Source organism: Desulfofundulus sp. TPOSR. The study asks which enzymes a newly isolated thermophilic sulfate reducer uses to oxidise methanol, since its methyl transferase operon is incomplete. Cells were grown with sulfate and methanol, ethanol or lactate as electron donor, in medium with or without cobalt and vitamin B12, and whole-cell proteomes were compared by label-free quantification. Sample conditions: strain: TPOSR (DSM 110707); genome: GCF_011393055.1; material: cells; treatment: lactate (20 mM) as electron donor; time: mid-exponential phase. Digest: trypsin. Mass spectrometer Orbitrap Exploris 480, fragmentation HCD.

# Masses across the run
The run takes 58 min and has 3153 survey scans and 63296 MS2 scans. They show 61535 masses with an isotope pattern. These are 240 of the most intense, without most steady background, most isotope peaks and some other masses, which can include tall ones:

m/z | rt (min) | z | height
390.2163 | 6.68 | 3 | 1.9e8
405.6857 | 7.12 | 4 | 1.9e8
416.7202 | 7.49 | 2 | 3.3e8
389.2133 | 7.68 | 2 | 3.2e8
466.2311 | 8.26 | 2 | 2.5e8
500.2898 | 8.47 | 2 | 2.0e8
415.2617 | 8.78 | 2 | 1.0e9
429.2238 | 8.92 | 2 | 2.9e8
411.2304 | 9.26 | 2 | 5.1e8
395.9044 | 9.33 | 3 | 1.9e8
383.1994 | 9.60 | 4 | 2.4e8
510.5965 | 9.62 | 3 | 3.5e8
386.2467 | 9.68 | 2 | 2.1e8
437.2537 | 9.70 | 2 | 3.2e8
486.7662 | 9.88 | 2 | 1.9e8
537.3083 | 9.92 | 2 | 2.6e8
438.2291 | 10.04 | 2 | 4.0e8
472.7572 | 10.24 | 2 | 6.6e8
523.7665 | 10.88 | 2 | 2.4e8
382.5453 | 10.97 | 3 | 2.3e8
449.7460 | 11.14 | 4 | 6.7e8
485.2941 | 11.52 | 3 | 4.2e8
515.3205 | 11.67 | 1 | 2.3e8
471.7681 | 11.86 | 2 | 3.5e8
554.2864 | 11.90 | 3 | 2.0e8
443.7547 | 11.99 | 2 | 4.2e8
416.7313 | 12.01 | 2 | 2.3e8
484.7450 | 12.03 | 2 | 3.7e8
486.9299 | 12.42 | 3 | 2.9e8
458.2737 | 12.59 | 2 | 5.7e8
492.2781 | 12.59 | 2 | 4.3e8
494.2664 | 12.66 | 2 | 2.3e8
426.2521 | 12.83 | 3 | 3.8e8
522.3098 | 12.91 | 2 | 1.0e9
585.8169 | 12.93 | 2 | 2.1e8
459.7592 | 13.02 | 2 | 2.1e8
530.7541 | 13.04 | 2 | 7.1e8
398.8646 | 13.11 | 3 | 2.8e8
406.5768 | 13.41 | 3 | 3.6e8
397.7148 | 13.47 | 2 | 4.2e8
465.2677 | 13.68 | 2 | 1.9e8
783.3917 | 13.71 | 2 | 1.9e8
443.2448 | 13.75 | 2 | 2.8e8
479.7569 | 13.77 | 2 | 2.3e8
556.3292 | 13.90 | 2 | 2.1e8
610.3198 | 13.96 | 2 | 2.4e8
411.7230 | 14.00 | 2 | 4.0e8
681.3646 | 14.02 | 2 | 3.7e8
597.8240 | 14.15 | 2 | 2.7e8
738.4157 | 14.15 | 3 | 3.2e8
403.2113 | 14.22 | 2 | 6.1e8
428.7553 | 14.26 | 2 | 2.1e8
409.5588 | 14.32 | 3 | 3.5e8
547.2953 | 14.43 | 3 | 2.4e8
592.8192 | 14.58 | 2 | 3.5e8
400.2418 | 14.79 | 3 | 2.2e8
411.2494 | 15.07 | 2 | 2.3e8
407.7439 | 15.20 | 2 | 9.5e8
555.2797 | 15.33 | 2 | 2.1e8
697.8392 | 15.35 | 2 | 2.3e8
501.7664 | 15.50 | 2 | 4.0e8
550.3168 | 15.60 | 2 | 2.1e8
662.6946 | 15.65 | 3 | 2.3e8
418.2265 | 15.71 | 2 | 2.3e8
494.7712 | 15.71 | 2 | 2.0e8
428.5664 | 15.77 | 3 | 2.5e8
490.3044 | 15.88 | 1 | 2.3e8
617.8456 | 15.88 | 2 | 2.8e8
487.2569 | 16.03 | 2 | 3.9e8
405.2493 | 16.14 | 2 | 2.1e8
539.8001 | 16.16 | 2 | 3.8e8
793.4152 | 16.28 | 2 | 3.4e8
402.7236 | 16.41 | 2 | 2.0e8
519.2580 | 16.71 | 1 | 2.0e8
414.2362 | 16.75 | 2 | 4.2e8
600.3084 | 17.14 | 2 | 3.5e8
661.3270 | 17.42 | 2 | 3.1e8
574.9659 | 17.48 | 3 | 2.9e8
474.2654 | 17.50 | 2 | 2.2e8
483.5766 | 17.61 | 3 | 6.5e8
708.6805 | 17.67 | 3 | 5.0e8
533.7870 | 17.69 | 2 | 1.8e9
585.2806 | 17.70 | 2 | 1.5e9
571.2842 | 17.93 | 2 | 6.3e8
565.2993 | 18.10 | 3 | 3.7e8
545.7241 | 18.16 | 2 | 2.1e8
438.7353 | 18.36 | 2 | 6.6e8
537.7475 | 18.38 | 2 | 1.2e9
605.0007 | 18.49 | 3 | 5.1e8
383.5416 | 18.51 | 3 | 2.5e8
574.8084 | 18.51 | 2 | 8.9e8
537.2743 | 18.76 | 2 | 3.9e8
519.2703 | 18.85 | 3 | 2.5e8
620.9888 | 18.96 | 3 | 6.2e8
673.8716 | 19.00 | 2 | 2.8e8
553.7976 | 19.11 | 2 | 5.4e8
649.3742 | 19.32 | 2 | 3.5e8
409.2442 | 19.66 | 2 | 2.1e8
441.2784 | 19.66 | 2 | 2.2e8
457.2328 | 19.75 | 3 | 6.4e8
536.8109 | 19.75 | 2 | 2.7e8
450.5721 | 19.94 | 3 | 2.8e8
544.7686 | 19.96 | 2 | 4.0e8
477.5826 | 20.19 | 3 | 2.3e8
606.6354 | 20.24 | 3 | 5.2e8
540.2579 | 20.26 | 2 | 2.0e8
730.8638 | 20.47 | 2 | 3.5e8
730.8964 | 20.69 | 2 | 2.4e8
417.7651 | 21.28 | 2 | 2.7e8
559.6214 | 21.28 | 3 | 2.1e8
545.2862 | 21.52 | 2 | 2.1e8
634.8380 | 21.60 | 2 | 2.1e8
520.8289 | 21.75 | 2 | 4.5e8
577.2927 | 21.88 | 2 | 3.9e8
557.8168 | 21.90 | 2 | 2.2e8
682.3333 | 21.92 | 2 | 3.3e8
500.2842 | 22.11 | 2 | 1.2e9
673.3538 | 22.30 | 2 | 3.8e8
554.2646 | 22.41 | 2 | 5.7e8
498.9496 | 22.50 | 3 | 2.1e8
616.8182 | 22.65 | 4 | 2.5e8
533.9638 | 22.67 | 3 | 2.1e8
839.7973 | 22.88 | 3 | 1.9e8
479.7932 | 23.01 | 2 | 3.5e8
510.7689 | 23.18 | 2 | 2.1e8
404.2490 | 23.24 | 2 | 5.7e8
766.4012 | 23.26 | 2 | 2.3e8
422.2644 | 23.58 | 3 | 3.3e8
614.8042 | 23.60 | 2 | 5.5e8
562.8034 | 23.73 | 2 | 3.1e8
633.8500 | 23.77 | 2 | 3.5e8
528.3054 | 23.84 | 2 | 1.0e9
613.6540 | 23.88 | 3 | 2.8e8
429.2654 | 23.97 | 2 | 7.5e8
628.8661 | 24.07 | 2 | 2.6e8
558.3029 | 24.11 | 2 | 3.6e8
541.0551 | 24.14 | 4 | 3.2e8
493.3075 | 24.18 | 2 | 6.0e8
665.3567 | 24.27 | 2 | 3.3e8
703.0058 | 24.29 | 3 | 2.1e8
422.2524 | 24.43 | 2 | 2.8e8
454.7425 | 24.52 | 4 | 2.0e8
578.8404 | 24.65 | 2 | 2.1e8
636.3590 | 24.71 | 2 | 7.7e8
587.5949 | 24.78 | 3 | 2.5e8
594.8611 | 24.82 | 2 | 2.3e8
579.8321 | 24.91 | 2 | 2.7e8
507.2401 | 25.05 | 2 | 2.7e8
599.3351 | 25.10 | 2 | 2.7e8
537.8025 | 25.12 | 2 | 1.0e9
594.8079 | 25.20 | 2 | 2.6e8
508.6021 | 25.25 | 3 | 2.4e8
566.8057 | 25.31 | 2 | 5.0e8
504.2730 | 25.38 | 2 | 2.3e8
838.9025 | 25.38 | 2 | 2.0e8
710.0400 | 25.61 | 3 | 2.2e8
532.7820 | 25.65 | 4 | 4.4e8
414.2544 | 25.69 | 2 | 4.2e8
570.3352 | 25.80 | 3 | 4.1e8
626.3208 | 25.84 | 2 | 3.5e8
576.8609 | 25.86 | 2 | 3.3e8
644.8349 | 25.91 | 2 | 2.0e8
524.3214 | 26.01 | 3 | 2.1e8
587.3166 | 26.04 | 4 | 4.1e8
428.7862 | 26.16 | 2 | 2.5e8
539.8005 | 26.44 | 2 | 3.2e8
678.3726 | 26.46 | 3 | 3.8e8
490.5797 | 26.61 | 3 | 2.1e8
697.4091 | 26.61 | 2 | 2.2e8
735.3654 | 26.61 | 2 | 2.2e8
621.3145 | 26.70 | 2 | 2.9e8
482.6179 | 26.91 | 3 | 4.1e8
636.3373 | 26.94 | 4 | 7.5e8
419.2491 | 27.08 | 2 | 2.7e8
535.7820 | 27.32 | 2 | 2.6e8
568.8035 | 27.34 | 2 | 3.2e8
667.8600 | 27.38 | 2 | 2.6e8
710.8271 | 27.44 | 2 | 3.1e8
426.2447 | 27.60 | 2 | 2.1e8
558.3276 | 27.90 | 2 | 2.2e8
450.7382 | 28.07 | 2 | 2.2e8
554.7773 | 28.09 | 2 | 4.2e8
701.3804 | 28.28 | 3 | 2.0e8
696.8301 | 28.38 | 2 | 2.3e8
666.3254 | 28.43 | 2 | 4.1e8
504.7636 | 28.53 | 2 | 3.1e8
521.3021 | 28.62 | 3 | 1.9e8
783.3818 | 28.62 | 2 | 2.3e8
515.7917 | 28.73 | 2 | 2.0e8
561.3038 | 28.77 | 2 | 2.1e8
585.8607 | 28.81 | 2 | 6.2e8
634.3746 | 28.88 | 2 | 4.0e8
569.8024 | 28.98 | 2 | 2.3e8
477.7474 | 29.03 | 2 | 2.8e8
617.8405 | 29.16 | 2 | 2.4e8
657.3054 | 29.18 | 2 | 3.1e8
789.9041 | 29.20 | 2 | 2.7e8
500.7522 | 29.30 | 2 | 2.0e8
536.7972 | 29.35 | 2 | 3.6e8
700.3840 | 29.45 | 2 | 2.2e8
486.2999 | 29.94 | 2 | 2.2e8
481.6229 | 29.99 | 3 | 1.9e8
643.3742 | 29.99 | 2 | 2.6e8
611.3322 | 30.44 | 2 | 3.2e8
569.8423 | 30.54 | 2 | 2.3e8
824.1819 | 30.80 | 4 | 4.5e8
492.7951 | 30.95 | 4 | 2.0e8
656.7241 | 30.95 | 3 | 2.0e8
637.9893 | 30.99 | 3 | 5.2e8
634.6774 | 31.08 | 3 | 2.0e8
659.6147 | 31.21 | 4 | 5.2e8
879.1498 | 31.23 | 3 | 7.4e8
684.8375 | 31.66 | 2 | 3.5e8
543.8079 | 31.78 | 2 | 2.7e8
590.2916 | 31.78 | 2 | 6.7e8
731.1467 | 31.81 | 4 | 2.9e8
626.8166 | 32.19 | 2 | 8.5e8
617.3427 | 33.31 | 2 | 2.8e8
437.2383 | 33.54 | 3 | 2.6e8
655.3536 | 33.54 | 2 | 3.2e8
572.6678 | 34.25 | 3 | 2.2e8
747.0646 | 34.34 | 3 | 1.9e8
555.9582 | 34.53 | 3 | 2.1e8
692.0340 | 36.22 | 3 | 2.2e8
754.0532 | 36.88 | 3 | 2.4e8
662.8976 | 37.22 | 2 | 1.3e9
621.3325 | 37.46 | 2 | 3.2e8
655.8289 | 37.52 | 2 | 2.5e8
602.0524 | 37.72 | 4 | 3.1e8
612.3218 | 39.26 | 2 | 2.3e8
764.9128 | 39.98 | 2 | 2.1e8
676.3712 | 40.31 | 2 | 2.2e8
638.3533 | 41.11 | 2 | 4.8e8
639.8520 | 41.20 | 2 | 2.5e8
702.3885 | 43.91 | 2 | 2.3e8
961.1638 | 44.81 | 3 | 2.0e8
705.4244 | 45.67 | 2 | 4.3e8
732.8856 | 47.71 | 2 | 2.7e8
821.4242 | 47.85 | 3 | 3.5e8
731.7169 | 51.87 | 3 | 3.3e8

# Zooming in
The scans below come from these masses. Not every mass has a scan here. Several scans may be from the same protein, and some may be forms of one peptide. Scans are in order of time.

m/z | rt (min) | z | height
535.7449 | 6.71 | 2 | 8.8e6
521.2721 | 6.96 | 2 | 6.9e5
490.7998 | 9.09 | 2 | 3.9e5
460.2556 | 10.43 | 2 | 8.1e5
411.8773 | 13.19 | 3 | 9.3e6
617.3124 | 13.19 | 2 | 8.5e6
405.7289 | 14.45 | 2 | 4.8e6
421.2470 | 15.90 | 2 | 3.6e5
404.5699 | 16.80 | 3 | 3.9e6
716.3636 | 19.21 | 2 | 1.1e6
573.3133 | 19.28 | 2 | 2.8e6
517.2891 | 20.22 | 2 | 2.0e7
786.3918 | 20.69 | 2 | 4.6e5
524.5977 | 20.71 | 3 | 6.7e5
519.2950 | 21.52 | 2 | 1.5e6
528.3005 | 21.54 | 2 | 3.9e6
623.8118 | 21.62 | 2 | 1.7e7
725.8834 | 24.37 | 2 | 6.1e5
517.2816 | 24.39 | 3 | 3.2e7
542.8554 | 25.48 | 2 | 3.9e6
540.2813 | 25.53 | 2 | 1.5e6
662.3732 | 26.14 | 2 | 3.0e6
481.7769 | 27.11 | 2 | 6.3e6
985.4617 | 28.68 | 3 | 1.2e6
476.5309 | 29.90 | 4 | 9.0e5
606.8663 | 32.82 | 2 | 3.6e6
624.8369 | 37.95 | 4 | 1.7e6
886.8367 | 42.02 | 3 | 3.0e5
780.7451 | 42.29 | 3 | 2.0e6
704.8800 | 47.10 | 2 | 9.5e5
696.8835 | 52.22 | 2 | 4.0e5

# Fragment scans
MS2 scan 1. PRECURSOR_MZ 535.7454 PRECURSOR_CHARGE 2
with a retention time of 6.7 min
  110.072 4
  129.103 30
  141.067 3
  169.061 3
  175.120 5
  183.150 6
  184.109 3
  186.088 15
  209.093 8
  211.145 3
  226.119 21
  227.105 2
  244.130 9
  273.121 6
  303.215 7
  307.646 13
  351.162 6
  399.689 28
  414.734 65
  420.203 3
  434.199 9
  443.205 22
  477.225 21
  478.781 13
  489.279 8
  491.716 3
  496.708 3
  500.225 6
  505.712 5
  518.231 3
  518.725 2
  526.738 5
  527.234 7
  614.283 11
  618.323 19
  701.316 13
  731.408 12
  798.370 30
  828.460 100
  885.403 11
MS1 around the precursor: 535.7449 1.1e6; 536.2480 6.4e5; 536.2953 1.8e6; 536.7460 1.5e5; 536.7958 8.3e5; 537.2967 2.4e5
Fragment ions: 175.12 = y1 +R, 420.20 = y4 +GMG, 477.23 = y5 +G, 614.28 = y6 +H, 307.65 = y6++, 701.32 = y7 +S, 351.16 = y7++, 798.37 = y8 +P, 399.69 = y8++, 885.40 = y9 +S, 443.21 = y9++, 500.23 = y10++ +N, 186.09 = b2 +AN, 273.12 = b3 +S, 434.20 = y9-H2O++, 491.72 = y10-NH3++, 169.06 = b2-NH3, 526.74 = precursor-H2O++, 527.23 = precursor-NH3++, 110.07 = immonium H
Peptide matches:
1. ANSPSHGGMGR: 99%

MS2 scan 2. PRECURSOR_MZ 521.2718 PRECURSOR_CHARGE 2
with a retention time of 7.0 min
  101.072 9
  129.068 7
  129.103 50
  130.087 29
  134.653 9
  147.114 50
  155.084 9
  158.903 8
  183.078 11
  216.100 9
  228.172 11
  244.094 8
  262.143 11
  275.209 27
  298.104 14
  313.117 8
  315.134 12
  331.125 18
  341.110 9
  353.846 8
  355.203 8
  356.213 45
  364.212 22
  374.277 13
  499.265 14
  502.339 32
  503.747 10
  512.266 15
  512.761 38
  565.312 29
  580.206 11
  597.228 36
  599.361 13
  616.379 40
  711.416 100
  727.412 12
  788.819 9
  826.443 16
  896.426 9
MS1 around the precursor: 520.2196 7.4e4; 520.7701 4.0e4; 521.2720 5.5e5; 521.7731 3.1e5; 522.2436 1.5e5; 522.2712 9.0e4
Fragment ions: 147.11 = y1 +K, 275.21 = y2 +K, 374.28 = y3 +V, 502.34 = y5 +GA, 616.38 = y6 +N, 183.08 = b2 +[Gln->pyro-Glu]-QA, 298.10 = b3 +D, 597.23 = b6 +QNG, 129.10 = y1-H2O, 130.09 = y1-NH3, 599.36 = y6-NH3, 727.41 = y7-NH3, 364.21 = y7-NH3++, 580.21 = b6-NH3, 155.08 = a2, 512.27 = precursor-H2O++, 512.76 = precursor-NH3++, 129.07 = internal GA, 216.10 = internal DQ-CO, 228.17 = internal VK, 244.09 = internal DQ, 315.13 = internal ADQ, 101.07 = immonium Q
Peptide matches:
1. [Gln->pyro-Glu]-QADQNGAVKK: 99%

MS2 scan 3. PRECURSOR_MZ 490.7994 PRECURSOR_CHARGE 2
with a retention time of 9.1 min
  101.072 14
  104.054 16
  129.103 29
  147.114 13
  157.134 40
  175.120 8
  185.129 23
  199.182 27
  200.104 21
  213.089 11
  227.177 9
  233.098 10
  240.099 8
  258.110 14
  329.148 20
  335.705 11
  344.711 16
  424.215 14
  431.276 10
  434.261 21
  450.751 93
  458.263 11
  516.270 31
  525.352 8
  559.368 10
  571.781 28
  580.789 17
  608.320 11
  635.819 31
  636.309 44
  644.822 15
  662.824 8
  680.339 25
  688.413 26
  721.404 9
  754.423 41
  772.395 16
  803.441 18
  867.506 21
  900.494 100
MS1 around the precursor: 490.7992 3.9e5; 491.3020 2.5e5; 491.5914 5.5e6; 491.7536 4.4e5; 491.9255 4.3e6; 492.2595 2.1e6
Fragment ions: 147.11 = y1 +K, 525.35 = y4 +KHL, 754.42 = y6 +ND, 867.51 = y7 +L, 434.26 = y7++, 227.18 = b2 +IL, 721.40 = b6, 129.10 = y1-H2O, 199.18 = a2
Peptide matches:
1. ILNDKHLK: 98%

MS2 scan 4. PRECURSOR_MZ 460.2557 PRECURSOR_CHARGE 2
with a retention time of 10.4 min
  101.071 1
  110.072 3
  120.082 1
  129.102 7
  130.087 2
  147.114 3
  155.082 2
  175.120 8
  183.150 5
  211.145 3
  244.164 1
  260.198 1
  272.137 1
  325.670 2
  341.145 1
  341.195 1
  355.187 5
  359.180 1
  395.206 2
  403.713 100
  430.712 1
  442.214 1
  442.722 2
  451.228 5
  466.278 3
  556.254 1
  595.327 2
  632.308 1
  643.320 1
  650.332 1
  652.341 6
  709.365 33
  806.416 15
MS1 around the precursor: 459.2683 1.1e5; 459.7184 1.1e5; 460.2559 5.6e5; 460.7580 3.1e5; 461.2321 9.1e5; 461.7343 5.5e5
Fragment ions: 175.12 = y1 +R, 466.28 = y3 +YK, 595.33 = y4 +E, 652.34 = y5 +G, 709.37 = y6 +G, 355.19 = y6++, 806.42 = y7 +P, 403.71 = y7++, 211.15 = b2 +LP, 395.21 = y7-NH3++, 183.15 = a2, 155.08 = internal PG, 341.15 = internal PGGE, 632.31 = internal PGGEYK
Peptide matches:
1. LPGGEYKR: 99%

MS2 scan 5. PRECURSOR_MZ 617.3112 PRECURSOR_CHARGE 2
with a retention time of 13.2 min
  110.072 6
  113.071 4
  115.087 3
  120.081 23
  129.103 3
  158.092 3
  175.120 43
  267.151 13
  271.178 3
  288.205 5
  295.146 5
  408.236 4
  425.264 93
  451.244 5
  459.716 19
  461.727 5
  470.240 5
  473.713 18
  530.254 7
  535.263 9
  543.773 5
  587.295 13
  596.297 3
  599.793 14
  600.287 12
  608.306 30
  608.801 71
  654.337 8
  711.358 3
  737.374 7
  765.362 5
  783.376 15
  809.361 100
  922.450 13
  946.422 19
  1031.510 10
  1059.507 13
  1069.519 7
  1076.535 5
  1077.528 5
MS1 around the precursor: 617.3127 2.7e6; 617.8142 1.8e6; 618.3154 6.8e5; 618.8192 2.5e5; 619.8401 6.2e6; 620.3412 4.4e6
Fragment ions: 175.12 = y1 +R, 288.21 = y2 +I, 425.26 = y3 +H, 654.34 = y5 +ND, 783.38 = y6 +E, 470.24 = y7++ +R, 543.77 = y8++ +F, 295.15 = b2 +FF, 451.24 = b3 +R, 809.36 = b6 +END, 946.42 = b7 +H, 473.71 = b7++, 1059.51 = b8 +I, 530.25 = b8++, 158.09 = y1-NH3, 271.18 = y2-NH3, 408.24 = y3-NH3, 765.36 = y6-H2O, 922.45 = y7-NH3, 461.73 = y7-NH3++, 1069.52 = y8-NH3, 535.26 = y8-NH3++, 267.15 = a2, 1031.51 = a8, 608.31 = precursor-H2O++, 608.80 = precursor-NH3++, 110.07 = immonium H, 120.08 = immonium F
Peptide matches:
1. FFRENDHIR: 99%

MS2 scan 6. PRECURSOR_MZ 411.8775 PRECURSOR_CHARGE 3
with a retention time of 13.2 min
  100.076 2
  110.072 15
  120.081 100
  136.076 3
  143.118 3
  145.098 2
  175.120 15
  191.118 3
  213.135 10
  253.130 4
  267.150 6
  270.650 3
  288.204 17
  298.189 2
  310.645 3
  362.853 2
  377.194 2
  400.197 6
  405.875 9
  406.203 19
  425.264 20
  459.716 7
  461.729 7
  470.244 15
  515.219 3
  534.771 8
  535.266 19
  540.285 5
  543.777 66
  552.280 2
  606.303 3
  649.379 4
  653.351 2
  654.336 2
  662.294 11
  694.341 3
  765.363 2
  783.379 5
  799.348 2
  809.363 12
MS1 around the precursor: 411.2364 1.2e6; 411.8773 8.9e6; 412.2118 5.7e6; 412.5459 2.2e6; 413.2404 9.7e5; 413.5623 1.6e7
The same neutral mass as scan 5, at another charge and at about the same time. The peaks in common include scan 5's b6, y1, y2, y3, y5, y6, y7++ and y8++.
Fragment ions: 175.12 = y1 +R, 288.20 = y2 +I, 425.26 = y3 +H, 213.14 = y3++, 270.65 = y4++ +D, 654.34 = y5 +N, 783.38 = y6 +E, 470.24 = y7++ +R, 543.78 = y8++ +F, 362.85 = y8+++, 694.34 = b5, 809.36 = b6 +D, 765.36 = y6-H2O, 461.73 = y7-NH3++, 534.77 = y8-H2O++, 535.27 = y8-NH3++, 267.15 = a2, 405.88 = precursor-H2O+++, 406.20 = precursor-NH3+++, 400.20 = internal REN, 515.22 = internal REND, 110.07 = immonium H, 120.08 = immonium F
Peptide matches:
1. FFRENDHIR: 99%

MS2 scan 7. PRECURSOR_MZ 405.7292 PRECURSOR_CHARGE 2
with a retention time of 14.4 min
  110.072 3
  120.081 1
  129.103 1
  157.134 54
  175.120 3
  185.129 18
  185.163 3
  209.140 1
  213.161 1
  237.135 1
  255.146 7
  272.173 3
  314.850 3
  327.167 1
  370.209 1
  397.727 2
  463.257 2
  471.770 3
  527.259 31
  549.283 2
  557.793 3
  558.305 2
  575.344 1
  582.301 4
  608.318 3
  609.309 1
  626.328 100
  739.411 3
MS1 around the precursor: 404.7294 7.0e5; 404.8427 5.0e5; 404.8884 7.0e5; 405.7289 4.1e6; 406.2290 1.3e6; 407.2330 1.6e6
Fragment ions: -
Peptide matches: not identified

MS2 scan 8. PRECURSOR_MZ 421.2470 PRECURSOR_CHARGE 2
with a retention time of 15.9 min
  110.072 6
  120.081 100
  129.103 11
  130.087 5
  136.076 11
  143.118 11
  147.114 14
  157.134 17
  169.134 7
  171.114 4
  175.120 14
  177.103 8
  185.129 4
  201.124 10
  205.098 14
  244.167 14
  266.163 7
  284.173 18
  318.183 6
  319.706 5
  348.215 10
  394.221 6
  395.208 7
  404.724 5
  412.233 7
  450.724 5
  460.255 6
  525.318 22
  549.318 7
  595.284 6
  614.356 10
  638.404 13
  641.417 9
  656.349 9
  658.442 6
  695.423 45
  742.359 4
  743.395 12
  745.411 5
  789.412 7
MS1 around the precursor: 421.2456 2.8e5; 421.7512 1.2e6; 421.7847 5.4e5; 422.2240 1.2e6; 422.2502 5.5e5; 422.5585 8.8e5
Fragment ions: -
Peptide matches: no confident match

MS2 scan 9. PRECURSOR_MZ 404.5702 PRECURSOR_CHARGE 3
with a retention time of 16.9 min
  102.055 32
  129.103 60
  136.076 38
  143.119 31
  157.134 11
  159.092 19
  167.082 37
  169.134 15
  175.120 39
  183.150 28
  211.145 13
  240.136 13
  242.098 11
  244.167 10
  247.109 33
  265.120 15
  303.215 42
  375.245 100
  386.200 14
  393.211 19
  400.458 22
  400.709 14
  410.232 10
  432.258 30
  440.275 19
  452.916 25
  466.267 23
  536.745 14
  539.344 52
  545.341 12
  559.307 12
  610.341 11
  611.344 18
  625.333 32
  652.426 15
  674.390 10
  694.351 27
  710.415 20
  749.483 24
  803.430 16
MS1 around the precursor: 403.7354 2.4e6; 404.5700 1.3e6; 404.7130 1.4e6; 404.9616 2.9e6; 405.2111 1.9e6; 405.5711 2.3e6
Fragment ions: 175.12 = y1 +R, 303.22 = y2 +K, 440.28 = y3 +H, 539.34 = y4 +V, 652.43 = y5 +I, 749.48 = y6 +P, 375.25 = y6++, 102.06 = a1, 265.12 = a2, 136.08 = immonium Y
Peptide matches:
1. EYGIPIVHKR: 99%

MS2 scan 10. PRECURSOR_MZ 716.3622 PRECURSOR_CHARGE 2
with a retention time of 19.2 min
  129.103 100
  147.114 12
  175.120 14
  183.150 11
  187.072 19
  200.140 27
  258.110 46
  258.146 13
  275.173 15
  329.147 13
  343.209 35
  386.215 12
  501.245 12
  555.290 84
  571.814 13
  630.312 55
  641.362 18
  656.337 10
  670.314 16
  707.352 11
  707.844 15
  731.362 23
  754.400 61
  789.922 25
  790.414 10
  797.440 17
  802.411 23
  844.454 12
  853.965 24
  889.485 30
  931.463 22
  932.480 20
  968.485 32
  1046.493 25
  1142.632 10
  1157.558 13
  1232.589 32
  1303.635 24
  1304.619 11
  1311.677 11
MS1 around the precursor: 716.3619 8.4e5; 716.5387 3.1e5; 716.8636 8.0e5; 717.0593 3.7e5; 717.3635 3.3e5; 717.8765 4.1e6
Fragment ions: -
Peptide matches: unidentified

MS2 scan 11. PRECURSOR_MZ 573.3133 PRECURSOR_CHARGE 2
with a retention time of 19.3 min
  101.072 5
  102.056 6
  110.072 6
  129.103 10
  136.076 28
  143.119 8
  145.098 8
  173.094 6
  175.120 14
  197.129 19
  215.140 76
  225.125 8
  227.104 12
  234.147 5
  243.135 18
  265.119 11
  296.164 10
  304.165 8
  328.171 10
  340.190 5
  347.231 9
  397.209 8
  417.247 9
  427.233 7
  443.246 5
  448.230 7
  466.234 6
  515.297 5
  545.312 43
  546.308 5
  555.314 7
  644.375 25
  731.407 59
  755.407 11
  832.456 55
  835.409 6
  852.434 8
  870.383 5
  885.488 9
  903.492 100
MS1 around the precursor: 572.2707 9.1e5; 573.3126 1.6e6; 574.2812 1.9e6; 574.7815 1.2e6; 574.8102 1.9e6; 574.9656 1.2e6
Fragment ions: 175.12 = y1 +R, 304.17 = y2 +E, 417.25 = y3 +I, 545.31 = y4 +Q, 644.38 = y5 +V, 731.41 = y6 +S, 832.46 = y7 +T, 903.49 = y8 +A, 243.14 = b2 +EI, 885.49 = y8-H2O, 443.25 = y8-H2O++, 225.13 = b2-H2O, 296.16 = b3-H2O, 397.21 = b4-H2O, 102.06 = a1, 215.14 = a2, 145.10 = internal AT-CO, 173.09 = internal AT, 101.07 = immonium Q
Peptide matches:
1. EIATSVQIER: 99%

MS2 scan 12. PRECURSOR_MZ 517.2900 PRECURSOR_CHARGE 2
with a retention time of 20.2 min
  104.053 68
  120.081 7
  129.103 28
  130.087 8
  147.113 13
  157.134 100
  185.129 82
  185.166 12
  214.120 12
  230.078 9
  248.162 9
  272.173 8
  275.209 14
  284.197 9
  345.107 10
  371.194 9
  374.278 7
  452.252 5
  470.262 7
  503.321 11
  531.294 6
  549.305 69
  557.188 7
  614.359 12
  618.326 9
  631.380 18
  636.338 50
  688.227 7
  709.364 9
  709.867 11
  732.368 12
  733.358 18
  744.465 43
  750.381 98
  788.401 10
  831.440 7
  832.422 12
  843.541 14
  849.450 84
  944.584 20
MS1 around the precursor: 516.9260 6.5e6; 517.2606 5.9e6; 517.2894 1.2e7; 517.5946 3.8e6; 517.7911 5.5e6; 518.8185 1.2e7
Fragment ions: 147.11 = y1 +K, 248.16 = y2 +T, 452.25 = y4 +GF, 549.31 = y5 +P, 636.34 = y6 +S, 750.38 = y7 +N, 849.45 = y8 +V, 185.13 = b2 +AL, 284.20 = b3 +V, 129.10 = y1-H2O, 130.09 = y1-NH3, 531.29 = y5-H2O, 618.33 = y6-H2O, 732.37 = y7-H2O, 733.36 = y7-NH3, 831.44 = y8-H2O, 832.42 = y8-NH3, 157.13 = a2, 214.12 = internal VN, 120.08 = immonium F
Peptide matches:
1. ALVNSPGFTK: 99%

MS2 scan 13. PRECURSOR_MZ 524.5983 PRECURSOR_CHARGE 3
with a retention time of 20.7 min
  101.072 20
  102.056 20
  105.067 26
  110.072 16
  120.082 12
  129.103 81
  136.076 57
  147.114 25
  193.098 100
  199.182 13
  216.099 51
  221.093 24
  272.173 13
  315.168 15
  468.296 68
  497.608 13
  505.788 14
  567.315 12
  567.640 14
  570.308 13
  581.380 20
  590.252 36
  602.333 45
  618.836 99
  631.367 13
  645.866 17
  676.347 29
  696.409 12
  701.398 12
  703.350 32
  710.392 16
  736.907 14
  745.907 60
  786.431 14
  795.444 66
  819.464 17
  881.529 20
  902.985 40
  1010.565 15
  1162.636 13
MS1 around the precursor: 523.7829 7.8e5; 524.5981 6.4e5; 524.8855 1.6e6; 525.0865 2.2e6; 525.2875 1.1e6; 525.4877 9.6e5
Fragment ions: 272.17 = y2 +PR, 468.30 = y4 +PV, 581.38 = y5 +I, 696.41 = y6 +D, 881.53 = y8 +GK, 1010.57 = y9 +E, 505.79 = y9++, 570.31 = y10++ +E, 618.84 = y11++ +P, 676.35 = y12++ +D, 221.09 = b2 +GY, 193.10 = a2, 315.17 = internal EGK, 102.06 = immonium E, 136.08 = immonium Y
Peptide matches:
1. GYDPEEGKDIPVPR: 99%

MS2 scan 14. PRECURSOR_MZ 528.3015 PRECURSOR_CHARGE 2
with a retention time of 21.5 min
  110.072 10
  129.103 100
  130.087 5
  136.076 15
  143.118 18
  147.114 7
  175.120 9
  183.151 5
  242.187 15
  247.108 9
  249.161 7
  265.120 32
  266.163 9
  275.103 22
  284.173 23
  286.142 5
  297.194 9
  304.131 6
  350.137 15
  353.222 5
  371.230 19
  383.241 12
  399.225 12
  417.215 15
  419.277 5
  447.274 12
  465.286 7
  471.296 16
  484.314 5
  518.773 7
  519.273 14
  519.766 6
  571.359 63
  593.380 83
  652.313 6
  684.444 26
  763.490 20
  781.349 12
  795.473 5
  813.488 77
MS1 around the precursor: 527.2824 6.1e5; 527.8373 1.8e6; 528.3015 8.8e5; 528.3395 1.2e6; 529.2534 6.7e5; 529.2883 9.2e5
Against scan 9, the neutral mass is about 156.10 Da lighter. Moved by the same mass, divided by the ion's charge: that scan's y2 to 147.11 (y1 here), y3 to 284.17 (y2 here), y4 to 383.24 (y3 here), y6 to 593.38 (y5 here), y6++ to 297.19 (y5++ here).
Fragment ions: 147.11 = y1 +K, 284.17 = y2 +H, 383.24 = y3 +V, 593.38 = y5 +PI, 297.19 = y5++, 763.49 = y7 +GI, 350.14 = b3 +EYG, 129.10 = y1-H2O, 130.09 = y1-NH3, 266.16 = y2-H2O, 275.10 = b2-H2O, 265.12 = a2, 447.27 = internal PIVH, 110.07 = immonium H, 136.08 = immonium Y
Peptide matches:
1. EYGIPIVHK: 99%
Another precursor seems to contribute: LKELPVSLR [z=2] - 175.12 = y1, 242.19 = b2, 371.23 = b3, 484.31 = b4, 571.36 = y5, 684.44 = y6, 813.49 = y7

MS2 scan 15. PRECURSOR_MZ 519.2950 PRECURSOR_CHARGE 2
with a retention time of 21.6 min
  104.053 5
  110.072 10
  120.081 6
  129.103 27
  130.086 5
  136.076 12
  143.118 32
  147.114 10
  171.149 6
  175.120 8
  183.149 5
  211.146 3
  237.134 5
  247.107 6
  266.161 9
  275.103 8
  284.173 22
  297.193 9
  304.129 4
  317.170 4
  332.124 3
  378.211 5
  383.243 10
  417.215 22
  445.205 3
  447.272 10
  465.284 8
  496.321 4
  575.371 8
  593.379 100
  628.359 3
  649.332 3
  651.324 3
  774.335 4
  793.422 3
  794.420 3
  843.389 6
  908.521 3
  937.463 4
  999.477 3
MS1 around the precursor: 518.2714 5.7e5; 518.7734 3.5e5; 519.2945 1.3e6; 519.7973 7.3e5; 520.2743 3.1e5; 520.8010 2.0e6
Against scan 14, this peptide measures about 18.01 Da lighter. Recurring here: that scan's y1, y2, y3, y5 and y5++. Moved by the same mass: scan 14's b3 to 332.12.
Fragment ions: 147.11 = y1 +K, 284.17 = y2 +H, 383.24 = y3 +V, 496.32 = y4 +I, 593.38 = y5 +P, 297.19 = y5++, 275.10 = b2 +[Glu->pyro-Glu]-EY, 332.12 = b3 +G, 445.21 = b4 +I, 129.10 = y1-H2O, 130.09 = y1-NH3, 266.16 = y2-H2O, 247.11 = a2, 304.13 = a3, 417.22 = a4, 183.15 = internal IP-CO, 211.15 = internal IP, 237.13 = internal VH, 447.27 = internal PIVH, 110.07 = immonium H, 136.08 = immonium Y
Peptide matches:
1. [Glu->pyro-Glu]-EYGIPIVHK: 70%
2. other: 30%

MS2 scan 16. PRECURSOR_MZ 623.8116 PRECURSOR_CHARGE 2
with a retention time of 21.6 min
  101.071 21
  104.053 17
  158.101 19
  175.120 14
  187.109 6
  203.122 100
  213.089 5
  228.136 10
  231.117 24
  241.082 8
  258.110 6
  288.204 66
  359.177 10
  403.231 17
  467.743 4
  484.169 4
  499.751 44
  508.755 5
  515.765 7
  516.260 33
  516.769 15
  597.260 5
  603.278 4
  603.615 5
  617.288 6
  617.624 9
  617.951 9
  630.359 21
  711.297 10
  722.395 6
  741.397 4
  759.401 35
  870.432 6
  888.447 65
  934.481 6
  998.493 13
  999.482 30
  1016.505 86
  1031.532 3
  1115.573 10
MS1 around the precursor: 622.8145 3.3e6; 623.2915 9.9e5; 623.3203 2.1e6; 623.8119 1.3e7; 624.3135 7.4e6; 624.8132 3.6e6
Fragment ions: 175.12 = y1 +R, 288.20 = y2 +I, 403.23 = y3 +D, 630.36 = y5 +NL, 759.40 = y6 +E, 888.45 = y7 +E, 1016.51 = y8 +Q, 508.76 = y8++, 1115.57 = y9 +V, 231.12 = b2 +MV, 359.18 = b3 +Q, 741.40 = y6-H2O, 870.43 = y7-H2O, 998.49 = y8-H2O, 999.48 = y8-NH3, 499.75 = y8-H2O++, 203.12 = a2, 228.14 = internal VQ, 258.11 = internal QE, 101.07 = immonium Q, 104.05 = immonium M
Peptide matches:
1. MVQEENLDIR: 99%

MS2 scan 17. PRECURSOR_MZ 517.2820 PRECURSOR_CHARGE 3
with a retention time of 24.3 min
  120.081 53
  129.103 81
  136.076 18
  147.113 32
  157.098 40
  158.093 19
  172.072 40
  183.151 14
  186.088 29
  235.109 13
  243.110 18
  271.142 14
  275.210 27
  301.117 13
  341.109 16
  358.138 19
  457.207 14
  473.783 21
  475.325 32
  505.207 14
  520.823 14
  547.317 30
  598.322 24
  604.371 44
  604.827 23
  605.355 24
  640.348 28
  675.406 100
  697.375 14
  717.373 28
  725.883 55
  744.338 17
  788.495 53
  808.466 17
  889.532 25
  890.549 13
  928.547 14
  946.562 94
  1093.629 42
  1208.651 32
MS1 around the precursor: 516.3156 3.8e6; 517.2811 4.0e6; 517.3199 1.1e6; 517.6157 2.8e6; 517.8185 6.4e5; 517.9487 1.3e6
Fragment ions: 147.11 = y1 +K, 275.21 = y2 +K, 475.33 = y4 +TV, 604.37 = y5 +E, 675.41 = y6 +A, 788.50 = y7 +L, 889.53 = y8 +T, 946.56 = y9 +G, 473.78 = y9++, 1093.63 = y10 +F, 547.32 = y10++, 1208.65 = y11 +D, 604.83 = y11++, 640.35 = y12++ +A, 697.38 = y13++ +N, 725.88 = y14++ +G, 157.10 = b2 +VG, 271.14 = b3 +N, 457.21 = b5 +AD, 928.55 = y9-H2O, 717.37 = y14-NH3++, 744.34 = b8-H2O, 129.10 = a2, 158.09 = internal NA-CO, 172.07 = internal GN, 186.09 = internal NA, 243.11 = internal GNA, 301.12 = internal NAD, 358.14 = internal GNAD, 120.08 = immonium F
Peptide matches:
1. VGNADFGTLAETVKK: 99%

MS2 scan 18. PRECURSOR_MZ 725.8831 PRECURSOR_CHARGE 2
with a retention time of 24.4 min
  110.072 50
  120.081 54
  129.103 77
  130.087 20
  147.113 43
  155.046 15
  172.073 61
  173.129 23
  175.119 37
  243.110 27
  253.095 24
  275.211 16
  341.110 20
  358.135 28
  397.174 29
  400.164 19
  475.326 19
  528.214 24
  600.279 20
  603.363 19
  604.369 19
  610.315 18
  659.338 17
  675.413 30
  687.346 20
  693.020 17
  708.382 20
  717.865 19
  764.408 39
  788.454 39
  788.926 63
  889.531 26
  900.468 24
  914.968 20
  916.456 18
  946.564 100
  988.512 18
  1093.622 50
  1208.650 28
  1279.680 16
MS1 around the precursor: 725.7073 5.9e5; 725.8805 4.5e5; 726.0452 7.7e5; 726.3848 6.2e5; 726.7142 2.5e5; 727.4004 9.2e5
Compared with scan 17, this peptide measures about 99.07 Da lighter. The two peak together, so the shorter may have broken off the longer in the ion source. Shared peaks include scan 17's y2, y4, y5, y6, y8, y9, y10 and y11. Moved by the same mass: that scan's b3 to 172.07 (b2 here), b5 to 358.14 (b4 here).
Fragment ions: 147.11 = y1 +K, 275.21 = y2 +K, 475.33 = y4 +TV, 604.37 = y5 +E, 675.41 = y6 +A, 889.53 = y8 +TL, 946.56 = y9 +G, 1093.62 = y10 +F, 1208.65 = y11 +D, 1279.68 = y12 +A, 172.07 = b2 +GN, 243.11 = b3 +A, 358.14 = b4 +D, 129.10 = y1-H2O, 130.09 = y1-NH3, 155.05 = b2-NH3, 341.11 = b4-NH3, 120.08 = immonium F
Peptide matches:
1. GNADFGTLAETVKK: 99%

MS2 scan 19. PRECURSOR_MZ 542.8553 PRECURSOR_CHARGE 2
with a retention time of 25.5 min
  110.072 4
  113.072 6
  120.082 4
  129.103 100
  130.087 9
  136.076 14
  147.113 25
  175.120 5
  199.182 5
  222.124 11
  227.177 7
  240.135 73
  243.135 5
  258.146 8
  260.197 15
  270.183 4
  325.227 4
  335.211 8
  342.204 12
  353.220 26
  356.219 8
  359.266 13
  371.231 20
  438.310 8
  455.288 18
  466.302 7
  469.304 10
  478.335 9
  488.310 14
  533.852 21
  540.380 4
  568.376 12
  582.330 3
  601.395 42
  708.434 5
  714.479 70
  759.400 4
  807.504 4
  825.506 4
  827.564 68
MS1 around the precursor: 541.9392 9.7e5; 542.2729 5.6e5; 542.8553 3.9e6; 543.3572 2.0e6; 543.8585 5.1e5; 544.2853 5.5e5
Fragment ions: 147.11 = y1 +K, 260.20 = y2 +I, 359.27 = y3 +V, 488.31 = y4 +E, 601.40 = y5 +L, 714.48 = y6 +I, 827.56 = y7 +I, 478.34 = y8++ +K, 258.15 = b2 +EK, 371.23 = b3 +I, 825.51 = b7, 129.10 = y1-H2O, 130.09 = y1-NH3, 240.14 = b2-H2O, 353.22 = b3-H2O, 466.30 = b4-H2O, 708.43 = b6-H2O, 807.50 = b7-H2O, 533.85 = precursor-H2O++, 199.18 = internal II-CO, 227.18 = internal II, 243.14 = internal LE, 342.20 = internal LEV, 356.22 = internal ILE, 455.29 = internal ILEV, 469.30 = internal IILE
Peptide matches:
1. EKIILEVIK: 99%

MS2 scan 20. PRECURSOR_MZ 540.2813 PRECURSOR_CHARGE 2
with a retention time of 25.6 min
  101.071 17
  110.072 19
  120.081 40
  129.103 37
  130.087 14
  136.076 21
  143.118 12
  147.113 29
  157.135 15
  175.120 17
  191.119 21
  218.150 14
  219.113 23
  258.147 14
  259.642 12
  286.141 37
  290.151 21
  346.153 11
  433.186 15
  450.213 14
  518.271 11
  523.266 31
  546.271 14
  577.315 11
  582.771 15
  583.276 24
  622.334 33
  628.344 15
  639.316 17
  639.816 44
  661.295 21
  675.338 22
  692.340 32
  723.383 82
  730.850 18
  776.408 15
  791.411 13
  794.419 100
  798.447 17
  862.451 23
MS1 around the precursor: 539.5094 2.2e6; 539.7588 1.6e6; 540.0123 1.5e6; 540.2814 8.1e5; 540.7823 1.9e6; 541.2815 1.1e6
Fragment ions: 175.12 = y1 +R, 523.27 = y4 +NFS, 622.33 = y5 +V, 723.38 = y6 +T, 794.42 = y7 +A, 286.14 = b3 +DGL, 776.41 = y7-H2O, 258.15 = a3, 120.08 = immonium F
Peptide matches:
1. DGLATVNFSR: 99%

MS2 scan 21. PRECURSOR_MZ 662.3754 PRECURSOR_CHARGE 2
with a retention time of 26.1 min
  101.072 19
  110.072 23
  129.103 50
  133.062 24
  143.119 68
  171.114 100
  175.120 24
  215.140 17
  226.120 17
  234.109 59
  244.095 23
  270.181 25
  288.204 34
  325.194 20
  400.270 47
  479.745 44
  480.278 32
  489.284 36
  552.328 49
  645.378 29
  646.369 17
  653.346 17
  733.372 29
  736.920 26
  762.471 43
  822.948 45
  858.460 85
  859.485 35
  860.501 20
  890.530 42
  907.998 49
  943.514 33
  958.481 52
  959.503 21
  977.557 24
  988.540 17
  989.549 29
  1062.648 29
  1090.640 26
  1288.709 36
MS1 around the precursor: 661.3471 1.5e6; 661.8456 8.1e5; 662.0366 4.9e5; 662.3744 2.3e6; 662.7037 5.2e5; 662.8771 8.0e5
Fragment ions: 133.06 = y1 +N, 234.11 = y2 +T, 552.33 = b6, 325.19 = b7++ +P, 762.47 = b8 +I, 890.53 = b9 +Q, 977.56 = b10 +S, 489.28 = b10++, 1090.64 = b11 +L, 480.28 = b10-H2O++, 1062.65 = a11, 101.07 = immonium Q
Peptide matches:
1. GGRIPAPIQSLTN: 99%

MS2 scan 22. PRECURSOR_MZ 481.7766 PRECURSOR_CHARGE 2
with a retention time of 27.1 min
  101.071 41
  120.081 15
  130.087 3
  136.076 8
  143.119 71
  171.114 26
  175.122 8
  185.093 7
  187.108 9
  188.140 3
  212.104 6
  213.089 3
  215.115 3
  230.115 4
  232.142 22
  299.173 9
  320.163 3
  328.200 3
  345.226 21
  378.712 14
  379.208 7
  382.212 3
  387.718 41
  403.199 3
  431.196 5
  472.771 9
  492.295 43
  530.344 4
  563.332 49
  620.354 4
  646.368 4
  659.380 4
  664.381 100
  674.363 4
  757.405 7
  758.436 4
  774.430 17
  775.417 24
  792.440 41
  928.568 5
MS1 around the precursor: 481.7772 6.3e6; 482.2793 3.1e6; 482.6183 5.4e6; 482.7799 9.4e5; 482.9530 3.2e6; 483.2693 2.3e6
Fragment ions: 175.12 = y1 +R, 232.14 = y2 +G, 345.23 = y3 +L, 492.30 = y4 +F, 563.33 = y5 +A, 664.38 = y6 +T, 792.44 = y7 +Q, 171.11 = b2 +GL, 299.17 = b3 +Q, 215.12 = y2-NH3, 328.20 = y3-NH3, 646.37 = y6-H2O, 774.43 = y7-H2O, 775.42 = y7-NH3, 387.72 = y7-H2O++, 382.21 = b4-H2O, 143.12 = a2, 472.77 = precursor-H2O++, 212.10 = internal QT-H2O, 230.12 = internal QT, 320.16 = internal TAF, 101.07 = immonium Q, 120.08 = immonium F
Peptide matches:
1. GLQTAFLGR: 99%

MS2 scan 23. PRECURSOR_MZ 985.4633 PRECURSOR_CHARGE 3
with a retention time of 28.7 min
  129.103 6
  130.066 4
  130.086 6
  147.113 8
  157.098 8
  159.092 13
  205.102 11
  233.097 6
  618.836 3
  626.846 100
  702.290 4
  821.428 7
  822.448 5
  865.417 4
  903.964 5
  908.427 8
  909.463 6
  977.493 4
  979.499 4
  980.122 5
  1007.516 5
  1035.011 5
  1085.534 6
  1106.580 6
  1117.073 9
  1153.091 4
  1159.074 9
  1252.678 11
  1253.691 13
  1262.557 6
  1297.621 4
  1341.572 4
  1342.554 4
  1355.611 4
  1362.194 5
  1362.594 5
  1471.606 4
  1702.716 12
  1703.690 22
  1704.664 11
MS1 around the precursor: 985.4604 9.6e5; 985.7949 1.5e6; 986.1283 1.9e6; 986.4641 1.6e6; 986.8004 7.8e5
Fragment ions: 147.11 = y1 +K, 1252.68 = y10, 626.85 = y10++, 977.49 = y16++, 233.10 = b2 +TM, 129.10 = y1-H2O, 130.09 = y1-NH3, 205.10 = a2, 159.09 = immonium W, 1253.69 = y10 M+1
Peptide matches:
1. TMEGGYFTNHYSAQDPRPEVQNWVK: 60%
2. other: 40%

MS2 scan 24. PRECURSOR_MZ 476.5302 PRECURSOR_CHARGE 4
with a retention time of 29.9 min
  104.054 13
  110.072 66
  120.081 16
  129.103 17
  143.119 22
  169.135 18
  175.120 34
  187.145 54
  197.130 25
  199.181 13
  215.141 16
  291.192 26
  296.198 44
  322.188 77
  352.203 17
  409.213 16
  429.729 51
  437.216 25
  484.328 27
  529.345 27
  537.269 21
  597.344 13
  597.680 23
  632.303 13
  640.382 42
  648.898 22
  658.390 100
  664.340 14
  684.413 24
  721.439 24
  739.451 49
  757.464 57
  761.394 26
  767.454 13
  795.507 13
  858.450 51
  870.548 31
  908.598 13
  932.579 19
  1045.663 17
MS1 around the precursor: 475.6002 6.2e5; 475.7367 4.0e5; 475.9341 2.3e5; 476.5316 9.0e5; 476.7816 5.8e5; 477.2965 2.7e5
Fragment ions: 175.12 = y1 +R, 322.19 = y2 +F, 437.22 = y3 +D, 664.34 = y6 +GAV, 761.39 = y7 +P, 858.45 = y8 +P, 429.73 = y8++, 597.34 = y16+++, 215.14 = b2 +IT, 484.33 = b4 +RL, 291.19 = b5++ +P, 795.51 = b7 +LT, 908.60 = b8 +L, 1045.66 = b9 +H, 648.90 = b12++ +PPG, 684.41 = b13++ +A, 197.13 = b2-H2O, 640.38 = b12-NH3++, 187.15 = a2, 537.27 = internal PPGAVD, 110.07 = immonium H, 120.08 = immonium F, 597.68 = y16+++ M+1
Peptide matches:
1. ITRLPLTLHPPGAVDFR: 99%

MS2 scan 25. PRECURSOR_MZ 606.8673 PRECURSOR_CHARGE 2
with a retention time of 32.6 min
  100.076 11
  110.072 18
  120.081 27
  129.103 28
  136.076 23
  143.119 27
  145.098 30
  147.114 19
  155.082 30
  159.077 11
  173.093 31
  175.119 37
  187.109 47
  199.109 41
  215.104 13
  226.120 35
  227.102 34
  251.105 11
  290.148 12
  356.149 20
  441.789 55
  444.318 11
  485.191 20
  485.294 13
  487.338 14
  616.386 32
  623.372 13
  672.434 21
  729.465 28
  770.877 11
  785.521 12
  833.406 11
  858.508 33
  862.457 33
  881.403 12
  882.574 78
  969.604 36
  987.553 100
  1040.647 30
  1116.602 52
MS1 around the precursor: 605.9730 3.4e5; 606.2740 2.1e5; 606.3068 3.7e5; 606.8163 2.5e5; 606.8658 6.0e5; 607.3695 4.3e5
Fragment ions: 147.11 = y1 +K, 444.32 = y4 +ALL, 672.43 = y6 +EV, 785.52 = y7 +I, 882.57 = y8 +P, 441.79 = y8++, 969.60 = y9 +S, 1040.65 = y10 +A, 173.09 = b2 +AT, 129.10 = y1-H2O, 155.08 = b2-H2O, 226.12 = b3-H2O, 145.10 = a2
Peptide matches:
1. ATASPIEVALLK: 99%

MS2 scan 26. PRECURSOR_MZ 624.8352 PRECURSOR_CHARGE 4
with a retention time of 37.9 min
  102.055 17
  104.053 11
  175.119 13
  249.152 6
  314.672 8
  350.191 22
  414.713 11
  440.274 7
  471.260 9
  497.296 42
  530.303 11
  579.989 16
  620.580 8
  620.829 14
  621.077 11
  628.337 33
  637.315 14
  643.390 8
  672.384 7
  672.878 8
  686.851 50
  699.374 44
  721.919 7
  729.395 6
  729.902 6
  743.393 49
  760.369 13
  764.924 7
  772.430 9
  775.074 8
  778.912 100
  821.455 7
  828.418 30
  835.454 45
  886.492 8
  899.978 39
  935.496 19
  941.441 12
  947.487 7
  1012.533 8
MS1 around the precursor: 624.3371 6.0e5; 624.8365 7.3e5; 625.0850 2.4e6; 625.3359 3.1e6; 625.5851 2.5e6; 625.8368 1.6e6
Fragment ions: 175.12 = y1 +R, 947.49 = y8, 672.38 = y12++, 721.92 = y13++ +V, 637.32 = b6-H2O, 620.58 = precursor-NH3++++, 102.06 = immonium E, 620.83 = precursor-NH3++++ M+1, 621.08 = precursor-NH3++++ M+2
Peptide matches:
1. RQPSADNGDIVVALLEDEATVKR: 60%
2. other: 40%

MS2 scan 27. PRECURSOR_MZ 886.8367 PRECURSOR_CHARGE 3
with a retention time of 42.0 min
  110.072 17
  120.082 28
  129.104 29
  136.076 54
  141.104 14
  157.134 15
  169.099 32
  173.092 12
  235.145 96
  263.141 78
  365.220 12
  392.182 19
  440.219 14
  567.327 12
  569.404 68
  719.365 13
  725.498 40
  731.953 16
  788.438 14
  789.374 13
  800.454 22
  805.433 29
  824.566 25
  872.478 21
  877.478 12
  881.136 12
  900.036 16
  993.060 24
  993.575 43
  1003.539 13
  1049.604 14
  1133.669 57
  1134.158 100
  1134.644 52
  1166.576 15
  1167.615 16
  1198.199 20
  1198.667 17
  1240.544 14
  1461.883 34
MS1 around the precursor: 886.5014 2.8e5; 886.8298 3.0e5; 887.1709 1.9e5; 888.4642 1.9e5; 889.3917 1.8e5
Fragment ions: 569.40 = y5, 725.50 = y7 +GV, 824.57 = y8 +V, 1461.88 = y14, 900.04 = y17++ +VTH, 993.06 = y18++ +W, 1049.60 = y19++ +I, 1133.67 = y21++ +PA, 1198.20 = y22++ +E, 263.14 = b2 +VY, 392.18 = b3 +E, 129.10 = y1-H2O, 235.15 = a2, 141.10 = internal PA-CO, 169.10 = internal PA, 440.22 = internal PDQV, 110.07 = immonium H, 136.08 = immonium Y
Peptide matches:
1. VYEPAIWVTHPTPDQVVGVPLLVK with an M+1 precursor: 90%

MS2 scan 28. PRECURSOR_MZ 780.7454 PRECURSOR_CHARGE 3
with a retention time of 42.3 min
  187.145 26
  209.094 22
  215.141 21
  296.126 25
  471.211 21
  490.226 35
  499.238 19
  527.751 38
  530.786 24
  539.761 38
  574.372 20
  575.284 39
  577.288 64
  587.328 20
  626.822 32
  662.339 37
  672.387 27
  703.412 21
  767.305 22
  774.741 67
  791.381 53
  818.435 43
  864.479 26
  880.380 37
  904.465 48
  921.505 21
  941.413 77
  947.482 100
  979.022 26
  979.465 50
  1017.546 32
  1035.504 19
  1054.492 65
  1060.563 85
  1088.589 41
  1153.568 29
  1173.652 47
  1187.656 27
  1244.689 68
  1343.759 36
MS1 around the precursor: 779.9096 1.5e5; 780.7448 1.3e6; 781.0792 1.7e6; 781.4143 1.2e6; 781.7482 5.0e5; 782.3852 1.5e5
Fragment ions: 574.37 = y5, 703.41 = y6 +E, 818.44 = y7 +D, 947.48 = y8 +E, 1060.56 = y9 +L, 530.79 = y9++, 1173.65 = y10 +L, 587.33 = y10++, 1244.69 = y11 +A, 1343.76 = y12 +V, 672.39 = y12++, 864.48 = y16++, 921.51 = y17++ +N, 979.02 = y18++ +D, 209.09 = b2-NH3, 296.13 = b3-NH3, 767.31 = b8-H2O, 880.38 = b9-H2O, 774.74 = precursor-H2O+++
Peptide matches:
1. QPSADNGDIVVALLEDEATVKR: 99%

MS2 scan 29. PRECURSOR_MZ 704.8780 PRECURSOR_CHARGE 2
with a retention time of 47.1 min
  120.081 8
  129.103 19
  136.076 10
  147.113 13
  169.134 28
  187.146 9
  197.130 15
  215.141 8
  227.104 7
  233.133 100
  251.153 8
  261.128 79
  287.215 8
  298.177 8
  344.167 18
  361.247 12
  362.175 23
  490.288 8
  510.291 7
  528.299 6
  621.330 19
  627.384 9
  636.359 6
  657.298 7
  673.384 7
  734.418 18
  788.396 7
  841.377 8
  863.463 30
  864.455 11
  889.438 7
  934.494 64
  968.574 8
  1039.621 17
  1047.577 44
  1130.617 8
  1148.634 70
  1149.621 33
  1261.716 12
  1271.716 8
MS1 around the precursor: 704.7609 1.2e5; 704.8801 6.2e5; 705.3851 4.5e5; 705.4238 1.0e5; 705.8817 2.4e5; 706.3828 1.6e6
Fragment ions: 147.11 = y1 +K, 361.25 = y3 +TI, 490.29 = y4 +E, 621.33 = y5 +M, 734.42 = y6 +I, 863.46 = y7 +E, 934.49 = y8 +A, 1047.58 = y9 +L, 1148.63 = y10 +T, 1261.72 = y11 +L, 261.13 = b2 +M[Oxidation]L, 362.18 = b3 +T, 129.10 = y1-H2O, 1130.62 = y10-H2O, 197.13 = b2-CH4SO, 298.18 = b3-CH4SO, 344.17 = b3-H2O, 233.13 = a2, 187.15 = internal LT-CO, 215.14 = internal LT
Peptide matches:
1. M[Oxidation]LTLAEIMETIK: 99%

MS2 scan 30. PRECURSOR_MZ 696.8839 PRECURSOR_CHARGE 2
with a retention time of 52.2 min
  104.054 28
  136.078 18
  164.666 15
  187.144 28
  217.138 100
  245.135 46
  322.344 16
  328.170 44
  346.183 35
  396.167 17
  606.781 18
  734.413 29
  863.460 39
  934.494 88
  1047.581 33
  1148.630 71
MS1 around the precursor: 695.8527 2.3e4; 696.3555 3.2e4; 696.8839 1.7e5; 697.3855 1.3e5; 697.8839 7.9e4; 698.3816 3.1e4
Against scan 29, the neutral mass is about 15.99 Da lighter. The peaks in common include scan 29's y6, y7, y8, y9 and y10. Shifted by that mass: scan 29's b2 to 245.14, b3 to 346.18.
Fragment ions: 734.41 = y6, 863.46 = y7 +E, 934.49 = y8 +A, 1047.58 = y9 +L, 1148.63 = y10 +T, 245.14 = b2 +ML, 346.18 = b3 +T, 328.17 = b3-H2O, 217.14 = a2, 104.05 = immonium M
Peptide matches:
1. MLTLAEIMETIK: 90%

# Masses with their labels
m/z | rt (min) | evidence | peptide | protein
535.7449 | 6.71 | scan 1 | ANSPSHGGMGR | Predicted Fe-Mo cluster-binding protein, NifX family (A0A1M6I8A3)
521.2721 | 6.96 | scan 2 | [Gln->pyro-Glu]-QADQNGAVKK | DctP family TRAP transporter solute-binding subunit (A0A6N7IM54)
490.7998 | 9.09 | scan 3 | ILNDKHLK | PAS domain S-box-containing protein/diguanylate cyclase (GGDEF) domain-containing protein (A0A1M6JWU6)
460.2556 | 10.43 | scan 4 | LPGGEYKR | birA
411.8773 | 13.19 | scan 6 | FFRENDHIR | lexA
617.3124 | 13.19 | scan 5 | FFRENDHIR | lexA
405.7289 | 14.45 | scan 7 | unknown | -
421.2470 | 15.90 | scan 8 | unknown | -
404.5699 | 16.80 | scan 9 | EYGIPIVHKR | UPF0210 protein SAMN02745219_00114 (A0A1M6AEU4)
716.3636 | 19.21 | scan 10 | unknown | -
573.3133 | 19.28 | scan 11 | EIATSVQIER | birA
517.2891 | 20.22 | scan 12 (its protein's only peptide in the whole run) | ALVNSPGFTK | DUF4276 family protein (A0A6N7IN56) (rests on one peptide)
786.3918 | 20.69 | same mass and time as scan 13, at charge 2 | GYDPEEGKDIPVPR | a variant or close relative of PAS domain S-box-containing protein/diguanylate cyclase (GGDEF) domain-containing protein (A0A1M6JWU6)
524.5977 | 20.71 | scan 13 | GYDPEEGKDIPVPR | a variant or close relative of PAS domain S-box-containing protein/diguanylate cyclase (GGDEF) domain-containing protein (A0A1M6JWU6)
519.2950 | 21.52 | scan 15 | [Glu->pyro-Glu]-EYGIPIVHK (uncertain) | UPF0210 protein SAMN02745219_00114 (A0A1M6AEU4), if the peptide is right
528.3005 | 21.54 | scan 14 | EYGIPIVHK | UPF0210 protein SAMN02745219_00114 (A0A1M6AEU4)
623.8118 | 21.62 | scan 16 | MVQEENLDIR | UPF0210 protein SAMN02745219_00114 (A0A1M6AEU4)
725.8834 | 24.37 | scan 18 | GNADFGTLAETVKK | UPF0210 protein SAMN02745219_00114 (A0A1M6AEU4)
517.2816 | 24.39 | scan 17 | VGNADFGTLAETVKK | UPF0210 protein SAMN02745219_00114 (A0A1M6AEU4)
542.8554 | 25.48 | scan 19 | EKIILEVIK | lexA
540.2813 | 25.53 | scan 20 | DGLATVNFSR | Sporulation and spore germination (A0A1M6BBS1)
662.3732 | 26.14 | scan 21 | GGRIPAPIQSLTN | UPF0210 protein SAMN02745219_00114 (A0A1M6AEU4)
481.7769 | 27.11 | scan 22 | GLQTAFLGR | birA
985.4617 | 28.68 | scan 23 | TMEGGYFTNHYSAQDPRPEVQNWVK (uncertain) | Amino acid/amide ABC transporter substrate-binding protein, HAAT family (A0A1M6DJ32), if the peptide is right
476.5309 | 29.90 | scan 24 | ITRLPLTLHPPGAVDFR | PAS domain S-box-containing protein/diguanylate cyclase (GGDEF) domain-containing protein (A0A1M6JWU6)
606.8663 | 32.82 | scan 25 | ATASPIEVALLK | DctP family TRAP transporter solute-binding subunit (A0A6N7IM54)
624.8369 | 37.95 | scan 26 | RQPSADNGDIVVALLEDEATVKR (uncertain) | lexA, if the peptide is right
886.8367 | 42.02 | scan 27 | VYEPAIWVTHPTPDQVVGVPLLVK with an M+1 precursor | Sporulation and spore germination (A0A1M6BBS1)
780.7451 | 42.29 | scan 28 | QPSADNGDIVVALLEDEATVKR | lexA
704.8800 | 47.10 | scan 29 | M[Oxidation]LTLAEIMETIK | UPF0210 protein SAMN02745219_00114 (A0A1M6AEU4)
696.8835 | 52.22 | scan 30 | MLTLAEIMETIK | UPF0210 protein SAMN02745219_00114 (A0A1M6AEU4)

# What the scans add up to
- Scans 2 and 25: 2 peptides of DctP family TRAP transporter solute-binding subunit (GFC01_00345, A0A6N7IM54, Desulfofundulus thermobenzoicus). These scans cover residues 51-60 and 206-217 of its 364 residues.
- Scans 3, 13 and 24: 3 peptides of PAS domain S-box-containing protein/diguanylate cyclase (GGDEF) domain-containing protein (SAMN02745219_02719, A0A1M6JWU6, Desulfofundulus thermosubterraneus) or of its close relatives.
- Scans 4, 11 and 22: 3 peptides of Bifunctional ligase/repressor BirA (birA, A0A1M6JX15, Desulfofundulus thermosubterraneus). These scans cover residues 72-80, 224-233 and 306-313 of its 324 residues.
- Scans 5, 6, 19 and 28: 3 peptides of LexA repressor (lexA, A0A1M6BKH9, Desulfofundulus thermosubterraneus). These scans cover residues 9-17 and 143-173 of its 202 residues. Scan 26 may belong here too.
- Scans 9, 14, 16, 17, 18, 21, 29 and 30: 7 peptides of UPF0210 protein SAMN02745219_00114 (SAMN02745219_00114, A0A1M6AEU4, Desulfofundulus thermosubterraneus). These scans cover residues 1-22, 66-75, 231-245 and 440-452 of its 452 residues. Scan 15 may belong here too.
- Scans 20 and 27: 2 peptides of Sporulation and spore germination (SAMN02745219_00372, A0A1M6BBS1, Desulfofundulus thermosubterraneus). These scans cover residues 106-115 and 181-204 of its 282 residues.